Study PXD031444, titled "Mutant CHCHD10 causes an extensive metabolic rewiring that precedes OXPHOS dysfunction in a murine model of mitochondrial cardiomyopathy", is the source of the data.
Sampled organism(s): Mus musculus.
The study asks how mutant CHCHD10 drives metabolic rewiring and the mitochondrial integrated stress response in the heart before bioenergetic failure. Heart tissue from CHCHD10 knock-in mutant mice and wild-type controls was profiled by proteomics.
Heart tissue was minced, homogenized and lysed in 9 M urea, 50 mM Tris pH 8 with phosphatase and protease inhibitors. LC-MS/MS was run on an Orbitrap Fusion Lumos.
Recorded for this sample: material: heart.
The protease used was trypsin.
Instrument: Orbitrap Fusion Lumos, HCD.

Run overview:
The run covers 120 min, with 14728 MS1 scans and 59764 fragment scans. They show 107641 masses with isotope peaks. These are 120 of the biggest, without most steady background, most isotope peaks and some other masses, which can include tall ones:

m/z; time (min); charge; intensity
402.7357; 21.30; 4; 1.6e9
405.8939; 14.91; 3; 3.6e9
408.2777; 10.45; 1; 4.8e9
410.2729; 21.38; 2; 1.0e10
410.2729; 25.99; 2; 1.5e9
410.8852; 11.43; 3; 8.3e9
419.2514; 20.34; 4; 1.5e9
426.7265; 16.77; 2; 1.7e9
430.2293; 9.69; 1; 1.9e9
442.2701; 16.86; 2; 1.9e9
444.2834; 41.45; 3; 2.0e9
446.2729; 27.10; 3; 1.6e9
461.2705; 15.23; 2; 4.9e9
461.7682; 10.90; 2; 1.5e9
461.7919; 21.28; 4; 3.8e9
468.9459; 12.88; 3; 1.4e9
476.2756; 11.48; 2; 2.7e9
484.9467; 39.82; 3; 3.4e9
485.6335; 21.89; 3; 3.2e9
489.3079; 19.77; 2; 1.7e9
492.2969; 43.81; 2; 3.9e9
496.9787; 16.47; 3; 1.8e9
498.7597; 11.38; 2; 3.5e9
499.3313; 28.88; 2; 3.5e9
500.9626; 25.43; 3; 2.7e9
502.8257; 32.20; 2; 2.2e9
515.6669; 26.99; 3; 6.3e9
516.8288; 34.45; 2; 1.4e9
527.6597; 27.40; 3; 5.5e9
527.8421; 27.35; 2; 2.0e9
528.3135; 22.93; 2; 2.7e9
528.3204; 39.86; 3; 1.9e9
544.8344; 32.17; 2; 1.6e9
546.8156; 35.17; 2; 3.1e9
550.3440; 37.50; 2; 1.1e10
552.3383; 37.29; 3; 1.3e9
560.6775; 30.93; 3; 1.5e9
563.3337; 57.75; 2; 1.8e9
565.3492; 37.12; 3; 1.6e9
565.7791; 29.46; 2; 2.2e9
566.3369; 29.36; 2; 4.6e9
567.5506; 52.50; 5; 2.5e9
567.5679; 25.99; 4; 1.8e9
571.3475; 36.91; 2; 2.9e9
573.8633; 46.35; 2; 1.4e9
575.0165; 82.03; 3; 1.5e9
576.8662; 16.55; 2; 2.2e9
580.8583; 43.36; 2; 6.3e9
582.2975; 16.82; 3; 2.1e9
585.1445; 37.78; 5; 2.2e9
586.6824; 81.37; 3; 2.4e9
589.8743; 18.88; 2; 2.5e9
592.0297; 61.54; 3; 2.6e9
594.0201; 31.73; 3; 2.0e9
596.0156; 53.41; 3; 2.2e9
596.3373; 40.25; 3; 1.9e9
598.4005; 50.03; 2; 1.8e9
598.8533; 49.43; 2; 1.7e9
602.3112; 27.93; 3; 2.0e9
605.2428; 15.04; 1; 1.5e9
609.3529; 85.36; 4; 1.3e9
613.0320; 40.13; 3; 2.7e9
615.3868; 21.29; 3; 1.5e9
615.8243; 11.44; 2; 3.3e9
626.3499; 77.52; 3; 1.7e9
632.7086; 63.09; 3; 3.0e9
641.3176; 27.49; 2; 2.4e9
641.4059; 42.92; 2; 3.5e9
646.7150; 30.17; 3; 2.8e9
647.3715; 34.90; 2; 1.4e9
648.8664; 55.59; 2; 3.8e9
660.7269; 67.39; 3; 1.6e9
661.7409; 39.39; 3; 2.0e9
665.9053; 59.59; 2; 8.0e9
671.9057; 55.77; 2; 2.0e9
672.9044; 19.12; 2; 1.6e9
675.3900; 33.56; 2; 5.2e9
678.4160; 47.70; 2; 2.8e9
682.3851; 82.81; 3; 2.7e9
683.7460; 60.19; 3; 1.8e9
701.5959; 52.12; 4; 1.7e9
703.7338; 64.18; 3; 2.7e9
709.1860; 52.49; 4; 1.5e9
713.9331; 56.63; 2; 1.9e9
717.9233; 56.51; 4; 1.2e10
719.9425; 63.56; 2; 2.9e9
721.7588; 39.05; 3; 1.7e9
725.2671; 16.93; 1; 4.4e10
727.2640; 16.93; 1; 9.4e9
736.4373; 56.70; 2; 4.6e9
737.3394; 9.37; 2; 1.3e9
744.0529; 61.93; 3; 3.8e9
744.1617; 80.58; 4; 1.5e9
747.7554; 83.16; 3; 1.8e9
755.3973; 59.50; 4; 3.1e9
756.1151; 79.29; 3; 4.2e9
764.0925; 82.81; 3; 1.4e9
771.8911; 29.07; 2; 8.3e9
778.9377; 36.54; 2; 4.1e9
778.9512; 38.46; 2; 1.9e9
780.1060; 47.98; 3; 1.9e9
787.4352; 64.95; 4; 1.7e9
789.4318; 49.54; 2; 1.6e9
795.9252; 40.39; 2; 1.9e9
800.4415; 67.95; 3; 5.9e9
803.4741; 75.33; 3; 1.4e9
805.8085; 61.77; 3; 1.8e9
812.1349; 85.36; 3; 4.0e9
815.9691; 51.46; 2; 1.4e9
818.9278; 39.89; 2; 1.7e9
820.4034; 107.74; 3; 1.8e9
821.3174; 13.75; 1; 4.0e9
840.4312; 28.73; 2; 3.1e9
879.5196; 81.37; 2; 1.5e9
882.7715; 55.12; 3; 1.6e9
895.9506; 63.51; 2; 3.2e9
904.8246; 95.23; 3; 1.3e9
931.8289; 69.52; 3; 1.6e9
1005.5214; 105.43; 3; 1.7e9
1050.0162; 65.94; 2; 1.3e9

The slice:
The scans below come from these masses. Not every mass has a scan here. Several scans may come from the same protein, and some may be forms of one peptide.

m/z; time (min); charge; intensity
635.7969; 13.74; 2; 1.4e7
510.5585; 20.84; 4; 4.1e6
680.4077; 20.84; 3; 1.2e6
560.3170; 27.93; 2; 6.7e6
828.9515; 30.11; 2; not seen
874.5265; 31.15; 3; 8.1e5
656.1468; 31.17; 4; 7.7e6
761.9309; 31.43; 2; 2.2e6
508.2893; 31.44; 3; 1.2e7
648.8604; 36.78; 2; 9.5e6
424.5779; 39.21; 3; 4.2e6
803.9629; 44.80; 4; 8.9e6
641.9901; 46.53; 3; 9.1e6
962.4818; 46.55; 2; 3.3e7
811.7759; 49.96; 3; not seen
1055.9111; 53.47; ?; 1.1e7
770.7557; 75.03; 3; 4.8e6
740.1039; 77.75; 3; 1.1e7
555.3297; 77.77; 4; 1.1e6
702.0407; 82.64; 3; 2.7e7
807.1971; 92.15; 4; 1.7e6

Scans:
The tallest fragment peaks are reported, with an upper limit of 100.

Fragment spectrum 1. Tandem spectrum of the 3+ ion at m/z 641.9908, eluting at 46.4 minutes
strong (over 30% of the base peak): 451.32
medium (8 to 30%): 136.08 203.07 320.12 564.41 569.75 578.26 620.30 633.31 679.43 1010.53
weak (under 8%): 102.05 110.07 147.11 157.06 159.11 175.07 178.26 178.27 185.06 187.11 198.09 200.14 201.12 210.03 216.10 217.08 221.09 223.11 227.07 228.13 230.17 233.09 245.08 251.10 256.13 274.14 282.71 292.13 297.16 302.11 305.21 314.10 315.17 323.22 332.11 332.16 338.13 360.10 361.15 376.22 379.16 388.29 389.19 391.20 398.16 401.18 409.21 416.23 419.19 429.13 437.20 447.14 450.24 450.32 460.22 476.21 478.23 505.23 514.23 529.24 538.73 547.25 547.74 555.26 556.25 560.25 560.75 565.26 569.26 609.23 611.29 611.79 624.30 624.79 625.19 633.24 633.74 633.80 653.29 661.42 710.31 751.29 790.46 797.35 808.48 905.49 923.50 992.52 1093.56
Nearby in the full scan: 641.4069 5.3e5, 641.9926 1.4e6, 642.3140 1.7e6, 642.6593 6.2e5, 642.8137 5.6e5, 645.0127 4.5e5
Ion assignments:
m/z 451.32: y1
m/z 564.41: y2
m/z 282.71: y2^2
m/z 679.43: y3
m/z 808.48: y4
m/z 923.50: y5
m/z 1010.53: y6
m/z 251.10: b2
m/z 338.13: b3
m/z 437.20: b4
m/z 661.42: y3-H2O
m/z 790.46: y4-H2O
m/z 905.49: y5-H2O
m/z 992.52: y6-H2O
m/z 233.09: b2-H2O
m/z 320.12: b3-H2O
m/z 419.19: b4-H2O
m/z 710.31: b7-H2O
m/z 797.35: b8-H2O
m/z 223.11: a2
m/z 409.21: a4
m/z 157.06: internal-SS-H2O
m/z 159.11: internal-SV-CO
m/z 175.07: internal-SS
m/z 185.06: internal-SD-H2O
m/z 187.11: internal-SV
m/z 198.09: internal-GAS-H2O
m/z 203.07: internal-SD
m/z 216.10: internal-GAS
m/z 217.08: internal-DE-CO
m/z 221.09: internal-YG
m/z 227.07: internal-DE-H2O
m/z 245.08: internal-DE
m/z 256.13: internal-SSV-H2O
m/z 274.14: internal-SSV
m/z 292.13: internal-YGA
m/z 314.10: internal-SDE-H2O
m/z 315.17: internal-GASV
m/z 332.11: internal-SDE
m/z 360.10: internal-DED
m/z 379.16: internal-YGAS
m/z 391.20: internal-VYGA
m/z 447.14: internal-SDED
m/z 102.05: imm E
m/z 136.08: imm Y
m/z 305.21: cleaved tag
Possible peptides: {"YSSVYGASVSDEDLK(tmtpro)": "99%"}

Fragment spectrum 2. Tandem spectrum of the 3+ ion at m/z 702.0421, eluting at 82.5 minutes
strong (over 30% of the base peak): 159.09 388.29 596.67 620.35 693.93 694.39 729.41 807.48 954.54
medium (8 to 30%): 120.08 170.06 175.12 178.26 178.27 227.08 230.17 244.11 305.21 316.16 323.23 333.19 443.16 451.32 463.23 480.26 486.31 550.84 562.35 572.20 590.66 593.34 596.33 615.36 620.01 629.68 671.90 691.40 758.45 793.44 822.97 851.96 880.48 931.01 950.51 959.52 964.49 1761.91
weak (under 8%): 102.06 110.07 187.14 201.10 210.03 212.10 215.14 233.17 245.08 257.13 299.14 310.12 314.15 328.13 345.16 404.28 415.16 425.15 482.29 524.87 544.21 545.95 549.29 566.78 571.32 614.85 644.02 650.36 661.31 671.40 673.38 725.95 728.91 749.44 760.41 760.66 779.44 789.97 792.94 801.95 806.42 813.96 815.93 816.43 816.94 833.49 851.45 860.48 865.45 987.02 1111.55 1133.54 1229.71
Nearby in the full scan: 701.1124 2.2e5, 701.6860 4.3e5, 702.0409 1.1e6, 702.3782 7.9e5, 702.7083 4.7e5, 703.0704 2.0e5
Ion assignments:
m/z 175.12: y1
m/z 333.19: y3
m/z 480.26: y4
m/z 593.34: y5
m/z 694.39: y6
m/z 807.48: y7
m/z 954.54: y8
m/z 693.93: y9^2
m/z 758.45: y10^2
m/z 822.97: y11^2
m/z 880.48: y12^2
m/z 931.01: y13^2
m/z 959.52: y14^2
m/z 244.11: b2
m/z 345.16: b3
m/z 316.16: y3-NH3
m/z 463.23: y4-NH3
m/z 749.44: y10-H2O^2
m/z 813.96: y11-H2O^2
m/z 950.51: y14-H2O^2
m/z 1133.54: b7-NH3
m/z 566.78: b7-H2O^2
m/z 187.14: internal-IT-CO
m/z 215.14: internal-IT
m/z 245.08: internal-DE
m/z 562.35: internal-EK(tmtpro)
m/z 673.38: internal-EEK(tmtpro)-H2O
m/z 691.40: internal-EEK(tmtpro)
m/z 806.42: internal-DEEK(tmtpro)
m/z 102.06: imm E
m/z 120.08: imm F
m/z 159.09: imm W
m/z 305.21: cleaved tag
Possible peptides: {"WGTDEEK(tmtpro)FITIFGTR": "99%"}

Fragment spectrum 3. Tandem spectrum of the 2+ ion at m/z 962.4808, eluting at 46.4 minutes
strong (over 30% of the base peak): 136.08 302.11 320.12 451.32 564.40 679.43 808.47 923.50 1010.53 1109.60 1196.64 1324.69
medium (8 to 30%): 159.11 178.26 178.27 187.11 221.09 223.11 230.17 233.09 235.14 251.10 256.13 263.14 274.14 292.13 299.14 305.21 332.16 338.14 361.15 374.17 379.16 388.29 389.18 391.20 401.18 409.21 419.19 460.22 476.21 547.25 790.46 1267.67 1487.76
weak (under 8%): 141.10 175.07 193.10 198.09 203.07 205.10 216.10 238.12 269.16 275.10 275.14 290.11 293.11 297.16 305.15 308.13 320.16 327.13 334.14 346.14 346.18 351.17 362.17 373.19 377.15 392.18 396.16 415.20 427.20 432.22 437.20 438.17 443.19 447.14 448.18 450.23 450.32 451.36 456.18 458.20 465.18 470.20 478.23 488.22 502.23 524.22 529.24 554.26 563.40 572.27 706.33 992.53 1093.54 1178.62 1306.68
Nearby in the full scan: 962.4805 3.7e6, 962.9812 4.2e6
The same neutral mass as scan 1, in a different charge state and at about the same time. Recurring here: that scan's b3, b4, y1, y2, y3, y4, y5 and y6.
Ion assignments:
m/z 451.32: y1
m/z 564.40: y2
m/z 679.43: y3
m/z 808.47: y4
m/z 923.50: y5
m/z 1010.53: y6
m/z 1109.60: y7
m/z 1196.64: y8
m/z 1267.67: y9
m/z 1324.69: y10
m/z 1487.76: y11
m/z 251.10: b2
m/z 338.14: b3
m/z 437.20: b4
m/z 790.46: y4-H2O
m/z 992.53: y6-H2O
m/z 1178.62: y8-H2O
m/z 1306.68: y10-H2O
m/z 233.09: b2-H2O
m/z 320.12: b3-H2O
m/z 419.19: b4-H2O
m/z 223.11: a2
m/z 409.21: a4
m/z 159.11: internal-SV-CO
m/z 175.07: internal-SS
m/z 187.11: internal-SV
m/z 193.10: internal-YG-CO
m/z 198.09: internal-GAS-H2O
m/z 203.07: internal-SD
m/z 216.10: internal-GAS
m/z 221.09: internal-YG
m/z 235.14: internal-VY-CO
m/z 256.13: internal-SSV-H2O
m/z 263.14: internal-VY
m/z 274.14: internal-SSV
m/z 292.13: internal-YGA
m/z 320.16: internal-VYG
m/z 379.16: internal-YGAS
m/z 391.20: internal-VYGA
m/z 447.14: internal-SDED
m/z 136.08: imm Y
m/z 305.21: cleaved tag
Possible peptides: {"YSSVYGASVSDEDLK(tmtpro)": "99%"}

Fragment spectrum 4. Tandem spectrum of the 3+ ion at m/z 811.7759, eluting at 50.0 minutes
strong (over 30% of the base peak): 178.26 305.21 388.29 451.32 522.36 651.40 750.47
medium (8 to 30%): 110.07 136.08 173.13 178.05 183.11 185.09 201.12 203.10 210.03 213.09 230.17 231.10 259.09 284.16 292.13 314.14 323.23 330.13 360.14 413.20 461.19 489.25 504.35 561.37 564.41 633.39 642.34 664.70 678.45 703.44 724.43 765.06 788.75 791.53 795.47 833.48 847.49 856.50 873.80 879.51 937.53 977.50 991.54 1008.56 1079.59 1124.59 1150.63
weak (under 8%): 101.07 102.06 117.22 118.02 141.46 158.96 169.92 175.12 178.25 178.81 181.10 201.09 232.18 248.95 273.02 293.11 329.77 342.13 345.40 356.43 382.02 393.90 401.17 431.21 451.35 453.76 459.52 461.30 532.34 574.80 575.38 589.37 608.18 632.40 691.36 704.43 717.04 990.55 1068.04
Ion assignments:
m/z 451.32: y1
m/z 522.36: y2
m/z 651.40: y3
m/z 750.47: y4
m/z 879.51: y5
m/z 1008.56: y6
m/z 1079.59: y7
m/z 1150.63: y8
m/z 937.53: y11^2
m/z 201.12: b2
m/z 431.21: b4
m/z 642.34: b8^2
m/z 504.35: y2-H2O
m/z 633.39: y3-H2O
m/z 990.55: y6-H2O
m/z 847.49: y10-NH3^2
m/z 183.11: b2-H2O
m/z 284.16: b3-H2O
m/z 413.20: b4-H2O
m/z 173.13: a2
m/z 330.13: internal-AEE
m/z 342.13: internal-TEE-H2O
m/z 360.14: internal-TEE
m/z 401.17: internal-AAEE
m/z 461.19: internal-TTEE
m/z 575.38: internal-K(tmtpro)AA
m/z 632.40: internal-QK(tmtpro)A
m/z 703.44: internal-QK(tmtpro)AA
m/z 704.43: internal-K(tmtpro)AAE
m/z 724.43: internal-YQK(tmtpro)
m/z 795.47: internal-YQK(tmtpro)A
m/z 101.07: imm Q
m/z 102.06: imm E
m/z 136.08: imm Y
m/z 305.21: cleaved tag
Possible peptides: {"VTTEEYQK(tmtpro)AAEEVEAK(tmtpro)": "99%"}

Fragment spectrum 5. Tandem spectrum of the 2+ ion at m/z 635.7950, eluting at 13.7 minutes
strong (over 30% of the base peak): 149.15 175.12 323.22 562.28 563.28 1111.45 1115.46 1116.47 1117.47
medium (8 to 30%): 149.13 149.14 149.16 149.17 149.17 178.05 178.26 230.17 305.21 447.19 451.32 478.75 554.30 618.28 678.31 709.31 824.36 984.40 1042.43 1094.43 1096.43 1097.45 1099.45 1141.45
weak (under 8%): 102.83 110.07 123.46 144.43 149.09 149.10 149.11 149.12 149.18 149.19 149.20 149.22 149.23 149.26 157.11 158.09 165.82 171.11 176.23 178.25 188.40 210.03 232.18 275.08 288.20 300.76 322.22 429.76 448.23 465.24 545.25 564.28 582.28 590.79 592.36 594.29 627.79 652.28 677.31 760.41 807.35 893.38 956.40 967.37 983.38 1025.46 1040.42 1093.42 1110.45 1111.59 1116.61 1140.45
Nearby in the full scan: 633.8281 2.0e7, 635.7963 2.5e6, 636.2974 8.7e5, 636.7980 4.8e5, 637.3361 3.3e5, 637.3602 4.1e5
Ion assignments:
m/z 175.12: y1
m/z 288.20: y2
m/z 448.23: y3
m/z 562.28: y4
m/z 677.31: y5
m/z 465.24: b1
m/z 594.29: b2
m/z 709.31: b3
m/z 983.38: b5
m/z 157.11: y1-H2O
m/z 158.09: y1-NH3
m/z 545.25: y4-NH3
m/z 305.21: cleaved tag
Possible peptides: {"(tmtpro)-C(cam)EDNC(cam)IR": "90%"}

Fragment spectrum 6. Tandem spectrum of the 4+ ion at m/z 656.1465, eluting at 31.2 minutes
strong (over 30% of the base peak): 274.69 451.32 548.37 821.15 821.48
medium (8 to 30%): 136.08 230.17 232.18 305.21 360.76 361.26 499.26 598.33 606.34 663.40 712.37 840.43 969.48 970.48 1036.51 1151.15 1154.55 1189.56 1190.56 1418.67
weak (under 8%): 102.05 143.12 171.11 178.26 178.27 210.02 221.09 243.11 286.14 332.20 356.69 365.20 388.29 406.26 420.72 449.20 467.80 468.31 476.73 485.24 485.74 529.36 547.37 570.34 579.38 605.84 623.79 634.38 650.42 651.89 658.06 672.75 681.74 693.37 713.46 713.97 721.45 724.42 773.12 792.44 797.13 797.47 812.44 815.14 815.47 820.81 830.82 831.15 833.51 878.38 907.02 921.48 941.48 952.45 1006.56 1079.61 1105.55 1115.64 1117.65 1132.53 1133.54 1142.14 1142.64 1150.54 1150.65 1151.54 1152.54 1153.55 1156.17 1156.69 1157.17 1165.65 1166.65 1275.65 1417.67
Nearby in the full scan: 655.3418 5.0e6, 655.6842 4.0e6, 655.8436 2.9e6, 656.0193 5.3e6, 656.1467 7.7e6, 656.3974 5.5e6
Ion assignments:
m/z 451.32: y1
m/z 579.38: y2
m/z 650.42: y3
m/z 721.45: y4
m/z 529.36: y6^3
m/z 672.75: y10^3
m/z 406.26: b1
m/z 606.34: b3
m/z 693.37: b4
m/z 792.44: b5
m/z 921.48: b6
m/z 1036.51: b7
m/z 634.38: b9^3
m/z 658.06: b10^3
m/z 681.74: b11^3
m/z 724.42: b12^3
m/z 651.89: p-NH3^4
m/z 102.05: imm E
m/z 305.21: cleaved tag
Possible peptides: {"(tmtpro)-TAESVEDK(tmtpro)K(tmtpro)AAQK(tmtpro)": "90%"}

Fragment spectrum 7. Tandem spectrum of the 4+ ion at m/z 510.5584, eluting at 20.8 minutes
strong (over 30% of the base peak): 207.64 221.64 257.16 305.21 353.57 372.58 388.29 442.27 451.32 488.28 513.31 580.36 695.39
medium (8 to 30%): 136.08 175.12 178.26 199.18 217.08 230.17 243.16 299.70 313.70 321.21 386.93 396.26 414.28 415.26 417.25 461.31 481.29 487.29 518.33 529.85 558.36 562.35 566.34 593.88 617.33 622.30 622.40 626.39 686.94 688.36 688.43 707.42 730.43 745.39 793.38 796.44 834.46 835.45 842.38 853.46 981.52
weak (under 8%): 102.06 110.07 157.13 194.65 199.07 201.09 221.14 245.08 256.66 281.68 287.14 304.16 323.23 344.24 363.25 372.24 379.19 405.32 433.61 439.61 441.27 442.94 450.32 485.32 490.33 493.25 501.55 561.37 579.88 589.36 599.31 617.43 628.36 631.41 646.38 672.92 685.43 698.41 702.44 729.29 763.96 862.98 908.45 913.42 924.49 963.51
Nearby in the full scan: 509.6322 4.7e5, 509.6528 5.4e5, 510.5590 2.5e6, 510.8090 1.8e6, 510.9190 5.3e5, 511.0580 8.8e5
Ion assignments:
m/z 451.32: y1
m/z 580.36: y2
m/z 695.39: y3
m/z 796.44: y4
m/z 853.46: y5
m/z 924.49: y6
m/z 981.52: y7
m/z 707.42: y8^2
m/z 763.96: y9^2
m/z 442.27: b1
m/z 221.64: b1^2
m/z 513.31: b2
m/z 257.16: b2^2
m/z 626.39: b3
m/z 313.70: b3^2
m/z 529.85: b4^2
m/z 353.57: b4^3
m/z 558.36: b5^2
m/z 372.58: b5^3
m/z 593.88: b6^2
m/z 396.26: b6^3
m/z 622.40: b7^2
m/z 415.26: b7^3
m/z 672.92: b8^2
m/z 730.43: b9^2
m/z 487.29: b9^3
m/z 562.35: y2-H2O
m/z 281.68: y2-H2O^2
m/z 835.45: y5-H2O
m/z 963.51: y7-H2O
m/z 698.41: y8-H2O^2
m/z 414.28: a1
m/z 485.32: a2
m/z 199.07: internal-TD-H2O
m/z 217.08: internal-TD
m/z 245.08: internal-DE
m/z 287.14: internal-GAGT
m/z 490.33: internal-K(tmtpro)G
m/z 561.37: internal-K(tmtpro)GA
m/z 617.43: internal-ALK(tmtpro)
m/z 102.06: imm E
m/z 110.07: imm H
m/z 305.21: cleaved tag
Possible peptides: {"(tmtpro)-HALK(tmtpro)GAGTDEK(tmtpro)": "99%"}

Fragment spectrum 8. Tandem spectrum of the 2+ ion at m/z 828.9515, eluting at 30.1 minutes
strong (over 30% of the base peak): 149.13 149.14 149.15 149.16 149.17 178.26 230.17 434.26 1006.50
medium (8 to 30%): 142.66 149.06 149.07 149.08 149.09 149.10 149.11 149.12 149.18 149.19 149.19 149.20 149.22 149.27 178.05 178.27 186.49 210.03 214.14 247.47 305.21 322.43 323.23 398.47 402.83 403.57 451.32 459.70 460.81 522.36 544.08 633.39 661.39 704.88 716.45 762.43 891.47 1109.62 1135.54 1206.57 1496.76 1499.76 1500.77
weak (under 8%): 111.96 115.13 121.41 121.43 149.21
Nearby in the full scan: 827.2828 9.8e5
Ion assignments:
m/z 451.32: y1
m/z 522.36: y2
m/z 434.26: b1
m/z 661.39: b3
m/z 762.43: b4
m/z 891.47: b5
m/z 1006.50: b6
m/z 1135.54: b7
m/z 1206.57: b8
m/z 633.39: a3
m/z 305.21: cleaved tag
Possible peptides: {"(tmtpro)-ENITEDEAK(tmtpro)": "99%"}

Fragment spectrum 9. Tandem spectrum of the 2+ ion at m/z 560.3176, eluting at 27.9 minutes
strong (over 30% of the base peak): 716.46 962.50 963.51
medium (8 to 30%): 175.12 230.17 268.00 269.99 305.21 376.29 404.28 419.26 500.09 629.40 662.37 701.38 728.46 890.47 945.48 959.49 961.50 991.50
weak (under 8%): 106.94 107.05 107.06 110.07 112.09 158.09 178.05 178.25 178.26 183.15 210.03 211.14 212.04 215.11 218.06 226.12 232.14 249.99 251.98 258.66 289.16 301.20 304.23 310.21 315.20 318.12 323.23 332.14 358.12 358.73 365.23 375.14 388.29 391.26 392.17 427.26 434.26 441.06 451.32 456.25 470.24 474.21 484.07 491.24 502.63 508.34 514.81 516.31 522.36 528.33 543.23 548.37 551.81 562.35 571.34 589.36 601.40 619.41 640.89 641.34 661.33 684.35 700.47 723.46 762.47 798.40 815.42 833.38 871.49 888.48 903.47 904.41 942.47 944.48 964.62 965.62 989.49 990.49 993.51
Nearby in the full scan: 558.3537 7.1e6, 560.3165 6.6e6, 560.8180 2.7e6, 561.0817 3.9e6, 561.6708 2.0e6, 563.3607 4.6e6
Ion assignments:
m/z 175.12: y1
m/z 232.14: y2
m/z 392.17: y3
m/z 491.24: y4
m/z 701.38: y6
m/z 419.26: b1
m/z 516.31: b2
m/z 629.40: b3
m/z 728.46: b4
m/z 158.09: y1-NH3
m/z 215.11: y2-NH3
m/z 375.14: y3-NH3
m/z 474.21: y4-NH3
m/z 684.35: y6-NH3
m/z 391.26: a1
m/z 601.40: a3
m/z 700.47: a4
m/z 551.81: p-NH3^2
m/z 112.09: imm R-NH3
m/z 305.21: cleaved tag
Possible peptides: {"(tmtpro)-NPLVC(cam)GR": "99%"}

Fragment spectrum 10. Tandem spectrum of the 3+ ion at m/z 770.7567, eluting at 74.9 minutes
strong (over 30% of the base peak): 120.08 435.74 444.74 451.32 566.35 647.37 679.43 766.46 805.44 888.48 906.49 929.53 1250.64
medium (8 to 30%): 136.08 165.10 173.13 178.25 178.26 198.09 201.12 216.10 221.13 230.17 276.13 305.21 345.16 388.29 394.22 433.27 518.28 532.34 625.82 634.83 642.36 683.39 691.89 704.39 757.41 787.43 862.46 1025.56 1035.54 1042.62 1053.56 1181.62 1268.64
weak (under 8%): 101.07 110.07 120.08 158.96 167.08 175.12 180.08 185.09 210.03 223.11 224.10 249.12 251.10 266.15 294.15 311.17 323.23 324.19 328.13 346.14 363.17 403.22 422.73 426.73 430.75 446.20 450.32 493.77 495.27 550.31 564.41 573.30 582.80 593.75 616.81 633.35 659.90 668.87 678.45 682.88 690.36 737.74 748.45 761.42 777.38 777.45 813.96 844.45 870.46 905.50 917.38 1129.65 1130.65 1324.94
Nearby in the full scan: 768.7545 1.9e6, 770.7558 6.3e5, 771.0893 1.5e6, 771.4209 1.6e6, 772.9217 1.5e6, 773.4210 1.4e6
Ion assignments:
m/z 451.32: y1
m/z 566.35: y2
m/z 679.43: y3
m/z 766.46: y4
m/z 929.53: y5
m/z 1042.62: y6
m/z 1129.65: y7
m/z 433.27: b1
m/z 532.34: b2
m/z 647.37: b3
m/z 704.39: b4
m/z 805.44: b5
m/z 906.49: b6
m/z 1053.56: b7
m/z 1181.62: b8
m/z 1268.64: b9
m/z 748.45: y4-H2O
m/z 787.43: b5-H2O
m/z 888.48: b6-H2O
m/z 1035.54: b7-H2O
m/z 1250.64: b9-H2O
m/z 1025.56: a7
m/z 173.13: internal-SI-CO
m/z 198.09: internal-QS-H2O
m/z 201.12: internal-SI
m/z 216.10: internal-QS
m/z 221.13: internal-TF-CO
m/z 223.11: internal-YS-CO
m/z 249.12: internal-TF
m/z 251.10: internal-YS
m/z 276.13: internal-FQ
m/z 345.16: internal-FQS-H2O
m/z 363.17: internal-FQS
m/z 101.07: imm Q
m/z 120.08: imm F
m/z 136.08: imm Y
m/z 305.21: cleaved tag
Possible peptides: {"(tmtpro)-QVDGTTFQSIYSLDK(tmtpro)": "99%"}

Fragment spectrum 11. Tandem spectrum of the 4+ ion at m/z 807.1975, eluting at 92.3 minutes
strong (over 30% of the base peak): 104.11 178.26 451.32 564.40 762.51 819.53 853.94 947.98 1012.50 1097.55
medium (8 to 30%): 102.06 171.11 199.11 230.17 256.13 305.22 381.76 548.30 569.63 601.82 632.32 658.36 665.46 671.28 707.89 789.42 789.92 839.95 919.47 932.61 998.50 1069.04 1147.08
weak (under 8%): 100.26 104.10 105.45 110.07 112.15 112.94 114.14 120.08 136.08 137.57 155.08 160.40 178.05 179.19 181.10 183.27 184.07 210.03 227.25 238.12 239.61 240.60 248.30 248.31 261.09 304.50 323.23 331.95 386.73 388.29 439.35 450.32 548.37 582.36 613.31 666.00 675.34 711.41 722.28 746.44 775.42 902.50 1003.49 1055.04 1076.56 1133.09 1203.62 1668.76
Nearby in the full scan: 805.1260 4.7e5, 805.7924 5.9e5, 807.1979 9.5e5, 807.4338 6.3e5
Ion assignments:
m/z 451.32: y1
m/z 564.40: y2
m/z 665.46: y3
m/z 762.51: y4
m/z 381.76: y4^2
m/z 819.53: y5
m/z 932.61: y6
m/z 548.30: b2
m/z 601.82: b7^2
m/z 658.36: b8^2
m/z 707.89: b9^2
m/z 789.42: b10^2
m/z 853.94: b11^2
m/z 569.63: b11^3
m/z 919.47: b12^2
m/z 613.31: b12^3
m/z 947.98: b13^2
m/z 632.32: b13^3
m/z 1012.50: b14^2
m/z 675.34: b14^3
m/z 1069.04: b15^2
m/z 1097.55: b16^2
m/z 1147.08: b17^2
m/z 1203.62: b18^2
m/z 1003.49: b14-H2O^2
m/z 155.08: internal-GP
m/z 171.11: internal-LG
m/z 181.10: internal-PT-H2O
m/z 199.11: internal-PT
m/z 238.12: internal-GPT-H2O
m/z 256.13: internal-GPT
m/z 102.06: imm E
m/z 110.07: imm H
m/z 120.08: imm F
m/z 136.08: imm Y
m/z 305.22: cleaved tag
m/z 789.92: b10^2+i
Possible peptides: {"(tmtpro)-NEVFHRDIVYEMGELGVLGPTIK(tmtpro) picked at isotope +1": "99%"}

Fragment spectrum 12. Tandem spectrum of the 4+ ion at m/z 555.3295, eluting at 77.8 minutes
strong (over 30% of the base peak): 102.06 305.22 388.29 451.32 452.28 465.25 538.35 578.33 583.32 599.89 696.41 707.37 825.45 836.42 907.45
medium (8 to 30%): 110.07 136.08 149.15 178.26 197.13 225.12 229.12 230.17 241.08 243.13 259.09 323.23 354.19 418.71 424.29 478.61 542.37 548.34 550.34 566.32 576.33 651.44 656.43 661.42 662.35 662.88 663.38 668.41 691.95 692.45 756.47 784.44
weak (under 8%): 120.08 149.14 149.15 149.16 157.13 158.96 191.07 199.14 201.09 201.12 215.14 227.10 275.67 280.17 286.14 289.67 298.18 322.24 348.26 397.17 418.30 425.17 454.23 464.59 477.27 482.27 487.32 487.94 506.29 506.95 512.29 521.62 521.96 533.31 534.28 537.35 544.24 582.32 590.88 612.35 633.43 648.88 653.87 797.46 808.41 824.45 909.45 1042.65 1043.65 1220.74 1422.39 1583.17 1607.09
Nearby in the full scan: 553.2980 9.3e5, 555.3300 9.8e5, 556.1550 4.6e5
Ion assignments:
m/z 451.32: y1
m/z 538.35: y2
m/z 651.44: y3
m/z 542.37: y4^2
m/z 599.89: y5^2
m/z 656.43: y6^2
m/z 691.95: y7^2
m/z 756.47: y8^2
m/z 465.25: b1
m/z 578.33: b2
m/z 707.37: b3
m/z 836.42: b4
m/z 907.45: b5
m/z 784.44: b8^2
m/z 633.43: y3-H2O
m/z 590.88: y5-H2O^2
m/z 550.34: a2
m/z 661.42: internal-IDK(tmtpro)
m/z 102.06: imm E
m/z 305.22: cleaved tag
m/z 692.45: y7^2+i
Possible peptides: {"(tmtpro)-C(cam)IEEAIDK(tmtpro)LSK(tmtpro)": "99%"}

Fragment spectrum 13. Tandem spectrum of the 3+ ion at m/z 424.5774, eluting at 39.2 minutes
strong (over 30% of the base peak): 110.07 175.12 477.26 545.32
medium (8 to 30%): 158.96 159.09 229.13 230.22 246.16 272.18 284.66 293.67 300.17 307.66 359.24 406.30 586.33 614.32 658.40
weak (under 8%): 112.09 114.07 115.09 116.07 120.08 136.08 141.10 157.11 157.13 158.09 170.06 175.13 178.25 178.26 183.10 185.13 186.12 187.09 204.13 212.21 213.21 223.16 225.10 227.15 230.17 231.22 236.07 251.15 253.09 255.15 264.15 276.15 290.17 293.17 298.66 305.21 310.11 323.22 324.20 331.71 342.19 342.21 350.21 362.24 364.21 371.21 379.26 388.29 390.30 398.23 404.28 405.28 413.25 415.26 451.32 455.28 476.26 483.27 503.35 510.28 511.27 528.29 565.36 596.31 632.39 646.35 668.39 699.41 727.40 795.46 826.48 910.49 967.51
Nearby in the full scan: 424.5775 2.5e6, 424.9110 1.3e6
Ion assignments:
m/z 175.12: y1
m/z 246.16: y2
m/z 359.24: y3
m/z 545.32: y4
m/z 658.40: y5
m/z 795.46: y6
m/z 398.23: y6^2
m/z 910.49: y7
m/z 362.24: b1
m/z 477.26: b2
m/z 614.32: b3
m/z 307.66: b3^2
m/z 727.40: b4
m/z 364.21: b4^2
m/z 157.11: y1-H2O
m/z 158.09: y1-NH3
m/z 229.13: y2-NH3
m/z 342.21: y3-NH3
m/z 528.29: y4-NH3
m/z 596.31: b3-H2O
m/z 298.66: b3-H2O^2
m/z 586.33: a3
m/z 699.41: a4
m/z 157.13: internal-IA-CO
m/z 185.13: internal-IA
m/z 223.16: internal-HL-CO
m/z 225.10: internal-DH-CO
m/z 251.15: internal-HL
m/z 253.09: internal-DH
m/z 272.18: internal-LW-CO
m/z 300.17: internal-LW
m/z 371.21: internal-WIA
m/z 413.25: internal-LWI
m/z 110.07: imm H
m/z 112.09: imm R-NH3
m/z 159.09: imm W
m/z 305.21: cleaved tag
Possible peptides: {"(tmtpro)-GDHLWIAR": "99%"}

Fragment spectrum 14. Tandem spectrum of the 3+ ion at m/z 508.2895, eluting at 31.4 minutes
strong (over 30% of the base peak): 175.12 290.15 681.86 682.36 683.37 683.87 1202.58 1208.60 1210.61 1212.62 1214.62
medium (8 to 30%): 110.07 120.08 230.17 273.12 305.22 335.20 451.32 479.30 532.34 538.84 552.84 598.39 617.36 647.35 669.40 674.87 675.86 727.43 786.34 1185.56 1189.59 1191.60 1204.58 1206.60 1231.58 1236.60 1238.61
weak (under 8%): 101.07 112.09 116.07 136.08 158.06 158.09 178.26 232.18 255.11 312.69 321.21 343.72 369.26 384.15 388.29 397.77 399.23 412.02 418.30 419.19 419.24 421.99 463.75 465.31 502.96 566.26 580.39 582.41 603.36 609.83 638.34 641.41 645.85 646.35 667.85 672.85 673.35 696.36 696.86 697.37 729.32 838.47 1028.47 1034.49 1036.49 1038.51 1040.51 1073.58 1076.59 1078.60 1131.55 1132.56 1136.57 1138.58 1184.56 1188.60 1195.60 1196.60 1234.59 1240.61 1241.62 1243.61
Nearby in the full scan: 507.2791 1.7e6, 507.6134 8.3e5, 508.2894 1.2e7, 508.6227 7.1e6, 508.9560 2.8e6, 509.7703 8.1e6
Ion assignments:
m/z 175.12: y1
m/z 290.15: y2
m/z 419.19: y3
m/z 566.26: y4
m/z 729.32: y5
m/z 786.34: y6
m/z 369.26: b1^2
m/z 397.77: b2^2
m/z 479.30: b3^2
m/z 552.84: b4^2
m/z 617.36: b5^2
m/z 674.87: b6^2
m/z 158.09: y1-NH3
m/z 273.12: y2-NH3
m/z 112.09: imm R-NH3
m/z 120.08: imm F
m/z 136.08: imm Y
m/z 305.22: cleaved tag
Possible peptides: {"(tmtpro)-K(tmtpro)GYFEDR": "99%"}

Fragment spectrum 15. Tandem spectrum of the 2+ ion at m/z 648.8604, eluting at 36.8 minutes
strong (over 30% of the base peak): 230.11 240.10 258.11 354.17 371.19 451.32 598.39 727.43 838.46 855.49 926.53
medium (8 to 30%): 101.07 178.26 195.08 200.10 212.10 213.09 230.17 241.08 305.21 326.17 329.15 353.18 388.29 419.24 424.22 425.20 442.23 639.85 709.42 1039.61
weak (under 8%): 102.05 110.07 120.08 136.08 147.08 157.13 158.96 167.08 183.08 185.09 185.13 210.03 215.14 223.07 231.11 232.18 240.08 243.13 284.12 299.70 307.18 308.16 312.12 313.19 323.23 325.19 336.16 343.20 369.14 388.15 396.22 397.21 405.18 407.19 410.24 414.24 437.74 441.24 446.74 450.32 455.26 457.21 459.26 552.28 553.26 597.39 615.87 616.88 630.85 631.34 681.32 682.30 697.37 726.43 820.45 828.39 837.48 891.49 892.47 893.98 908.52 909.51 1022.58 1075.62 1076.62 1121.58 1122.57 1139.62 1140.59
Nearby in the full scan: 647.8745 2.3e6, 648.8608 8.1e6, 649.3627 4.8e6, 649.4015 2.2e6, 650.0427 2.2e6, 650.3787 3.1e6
Ion assignments:
m/z 451.32: y1
m/z 598.39: y2
m/z 727.43: y3
m/z 855.49: y4
m/z 926.53: y5
m/z 1039.61: y6
m/z 258.11: b2
m/z 371.19: b3
m/z 442.23: b4
m/z 709.42: y3-H2O
m/z 837.48: y4-H2O
m/z 838.46: y4-NH3
m/z 419.24: y4-H2O^2
m/z 908.52: y5-H2O
m/z 909.51: y5-NH3
m/z 455.26: y5-NH3^2
m/z 1022.58: y6-NH3
m/z 240.10: b2-H2O
m/z 241.08: b2-NH3
m/z 353.18: b3-H2O
m/z 354.17: b3-NH3
m/z 424.22: b4-H2O
m/z 425.20: b4-NH3
m/z 552.28: b5-H2O
m/z 553.26: b5-NH3
m/z 681.32: b6-H2O
m/z 682.30: b6-NH3
m/z 828.39: b7-H2O
m/z 101.07: a1
m/z 230.11: a2
m/z 343.20: a3
m/z 414.24: a4
m/z 639.85: p-H2O^2
m/z 157.13: internal-IA-CO
m/z 185.13: internal-IA
m/z 200.10: internal-AQ
m/z 215.14: internal-EI-CO
m/z 243.13: internal-EI
m/z 313.19: internal-IAQ
m/z 329.15: internal-AQE
m/z 405.18: internal-QEF
m/z 102.05: imm E
m/z 120.08: imm F
m/z 305.21: cleaved tag
Possible peptides: {"QEIAQEFK(tmtpro)": "99%"}

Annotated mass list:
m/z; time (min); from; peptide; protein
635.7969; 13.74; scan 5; (tmtpro)-C(cam)EDNC(cam)IR; Gcdh
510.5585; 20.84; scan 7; (tmtpro)-HALK(tmtpro)GAGTDEK(tmtpro); Anxa5
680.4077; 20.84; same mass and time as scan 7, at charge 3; (tmtpro)-HALK(tmtpro)GAGTDEK(tmtpro); Anxa5
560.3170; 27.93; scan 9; (tmtpro)-NPLVC(cam)GR; Fbln2
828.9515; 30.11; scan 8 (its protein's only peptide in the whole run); (tmtpro)-ENITEDEAK(tmtpro); Brox (rests on one peptide)
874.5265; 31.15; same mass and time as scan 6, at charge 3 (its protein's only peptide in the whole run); (tmtpro)-TAESVEDK(tmtpro)K(tmtpro)AAQK(tmtpro); Ttn (rests on one peptide)
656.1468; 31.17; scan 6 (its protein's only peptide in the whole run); (tmtpro)-TAESVEDK(tmtpro)K(tmtpro)AAQK(tmtpro); Ttn (rests on one peptide)
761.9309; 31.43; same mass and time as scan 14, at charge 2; (tmtpro)-K(tmtpro)GYFEDR; Glul
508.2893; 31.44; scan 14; (tmtpro)-K(tmtpro)GYFEDR; Glul
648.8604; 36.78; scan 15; QEIAQEFK(tmtpro); Anxa5
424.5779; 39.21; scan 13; (tmtpro)-GDHLWIAR; Glul
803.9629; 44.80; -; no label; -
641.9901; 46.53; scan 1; YSSVYGASVSDEDLK(tmtpro); Chchd3
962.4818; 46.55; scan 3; YSSVYGASVSDEDLK(tmtpro); Chchd3
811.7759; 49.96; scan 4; VTTEEYQK(tmtpro)AAEEVEAK(tmtpro); Chchd3
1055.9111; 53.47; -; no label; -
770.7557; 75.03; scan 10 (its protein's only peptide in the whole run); (tmtpro)-QVDGTTFQSIYSLDK(tmtpro); Mrpl58 (rests on one peptide)
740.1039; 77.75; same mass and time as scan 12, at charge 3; (tmtpro)-C(cam)IEEAIDK(tmtpro)LSK(tmtpro); Glul
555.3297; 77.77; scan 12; (tmtpro)-C(cam)IEEAIDK(tmtpro)LSK(tmtpro); Glul
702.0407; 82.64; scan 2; WGTDEEK(tmtpro)FITIFGTR; Anxa5
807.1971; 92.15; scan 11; (tmtpro)-NEVFHRDIVYEMGELGVLGPTIK(tmtpro) picked at isotope +1; Gcdh

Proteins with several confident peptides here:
- Scans 1, 3 and 4: 2 peptides of MICOS complex subunit Mic19 (Chchd3, Q9CRB9). These scans cover residues 49-63 and 158-173 of its 227 residues.
- Scans 2, 7 and 15: 3 peptides of Annexin A5 (Anxa5, P48036). These scans cover residues 49-56, 96-106 and 185-199 of its 319 residues.
- Scans 5 and 11: 2 peptides of Glutaryl-CoA dehydrogenase, mitochondrial (Gcdh, Q60759). These scans cover residues 89-111 and 228-234 of its 438 residues.
- Scans 12, 13 and 14: 3 peptides of Glutamine synthetase (Glul, P15105). These scans cover residues 215-222, 269-279 and 334-340 of its 373 residues.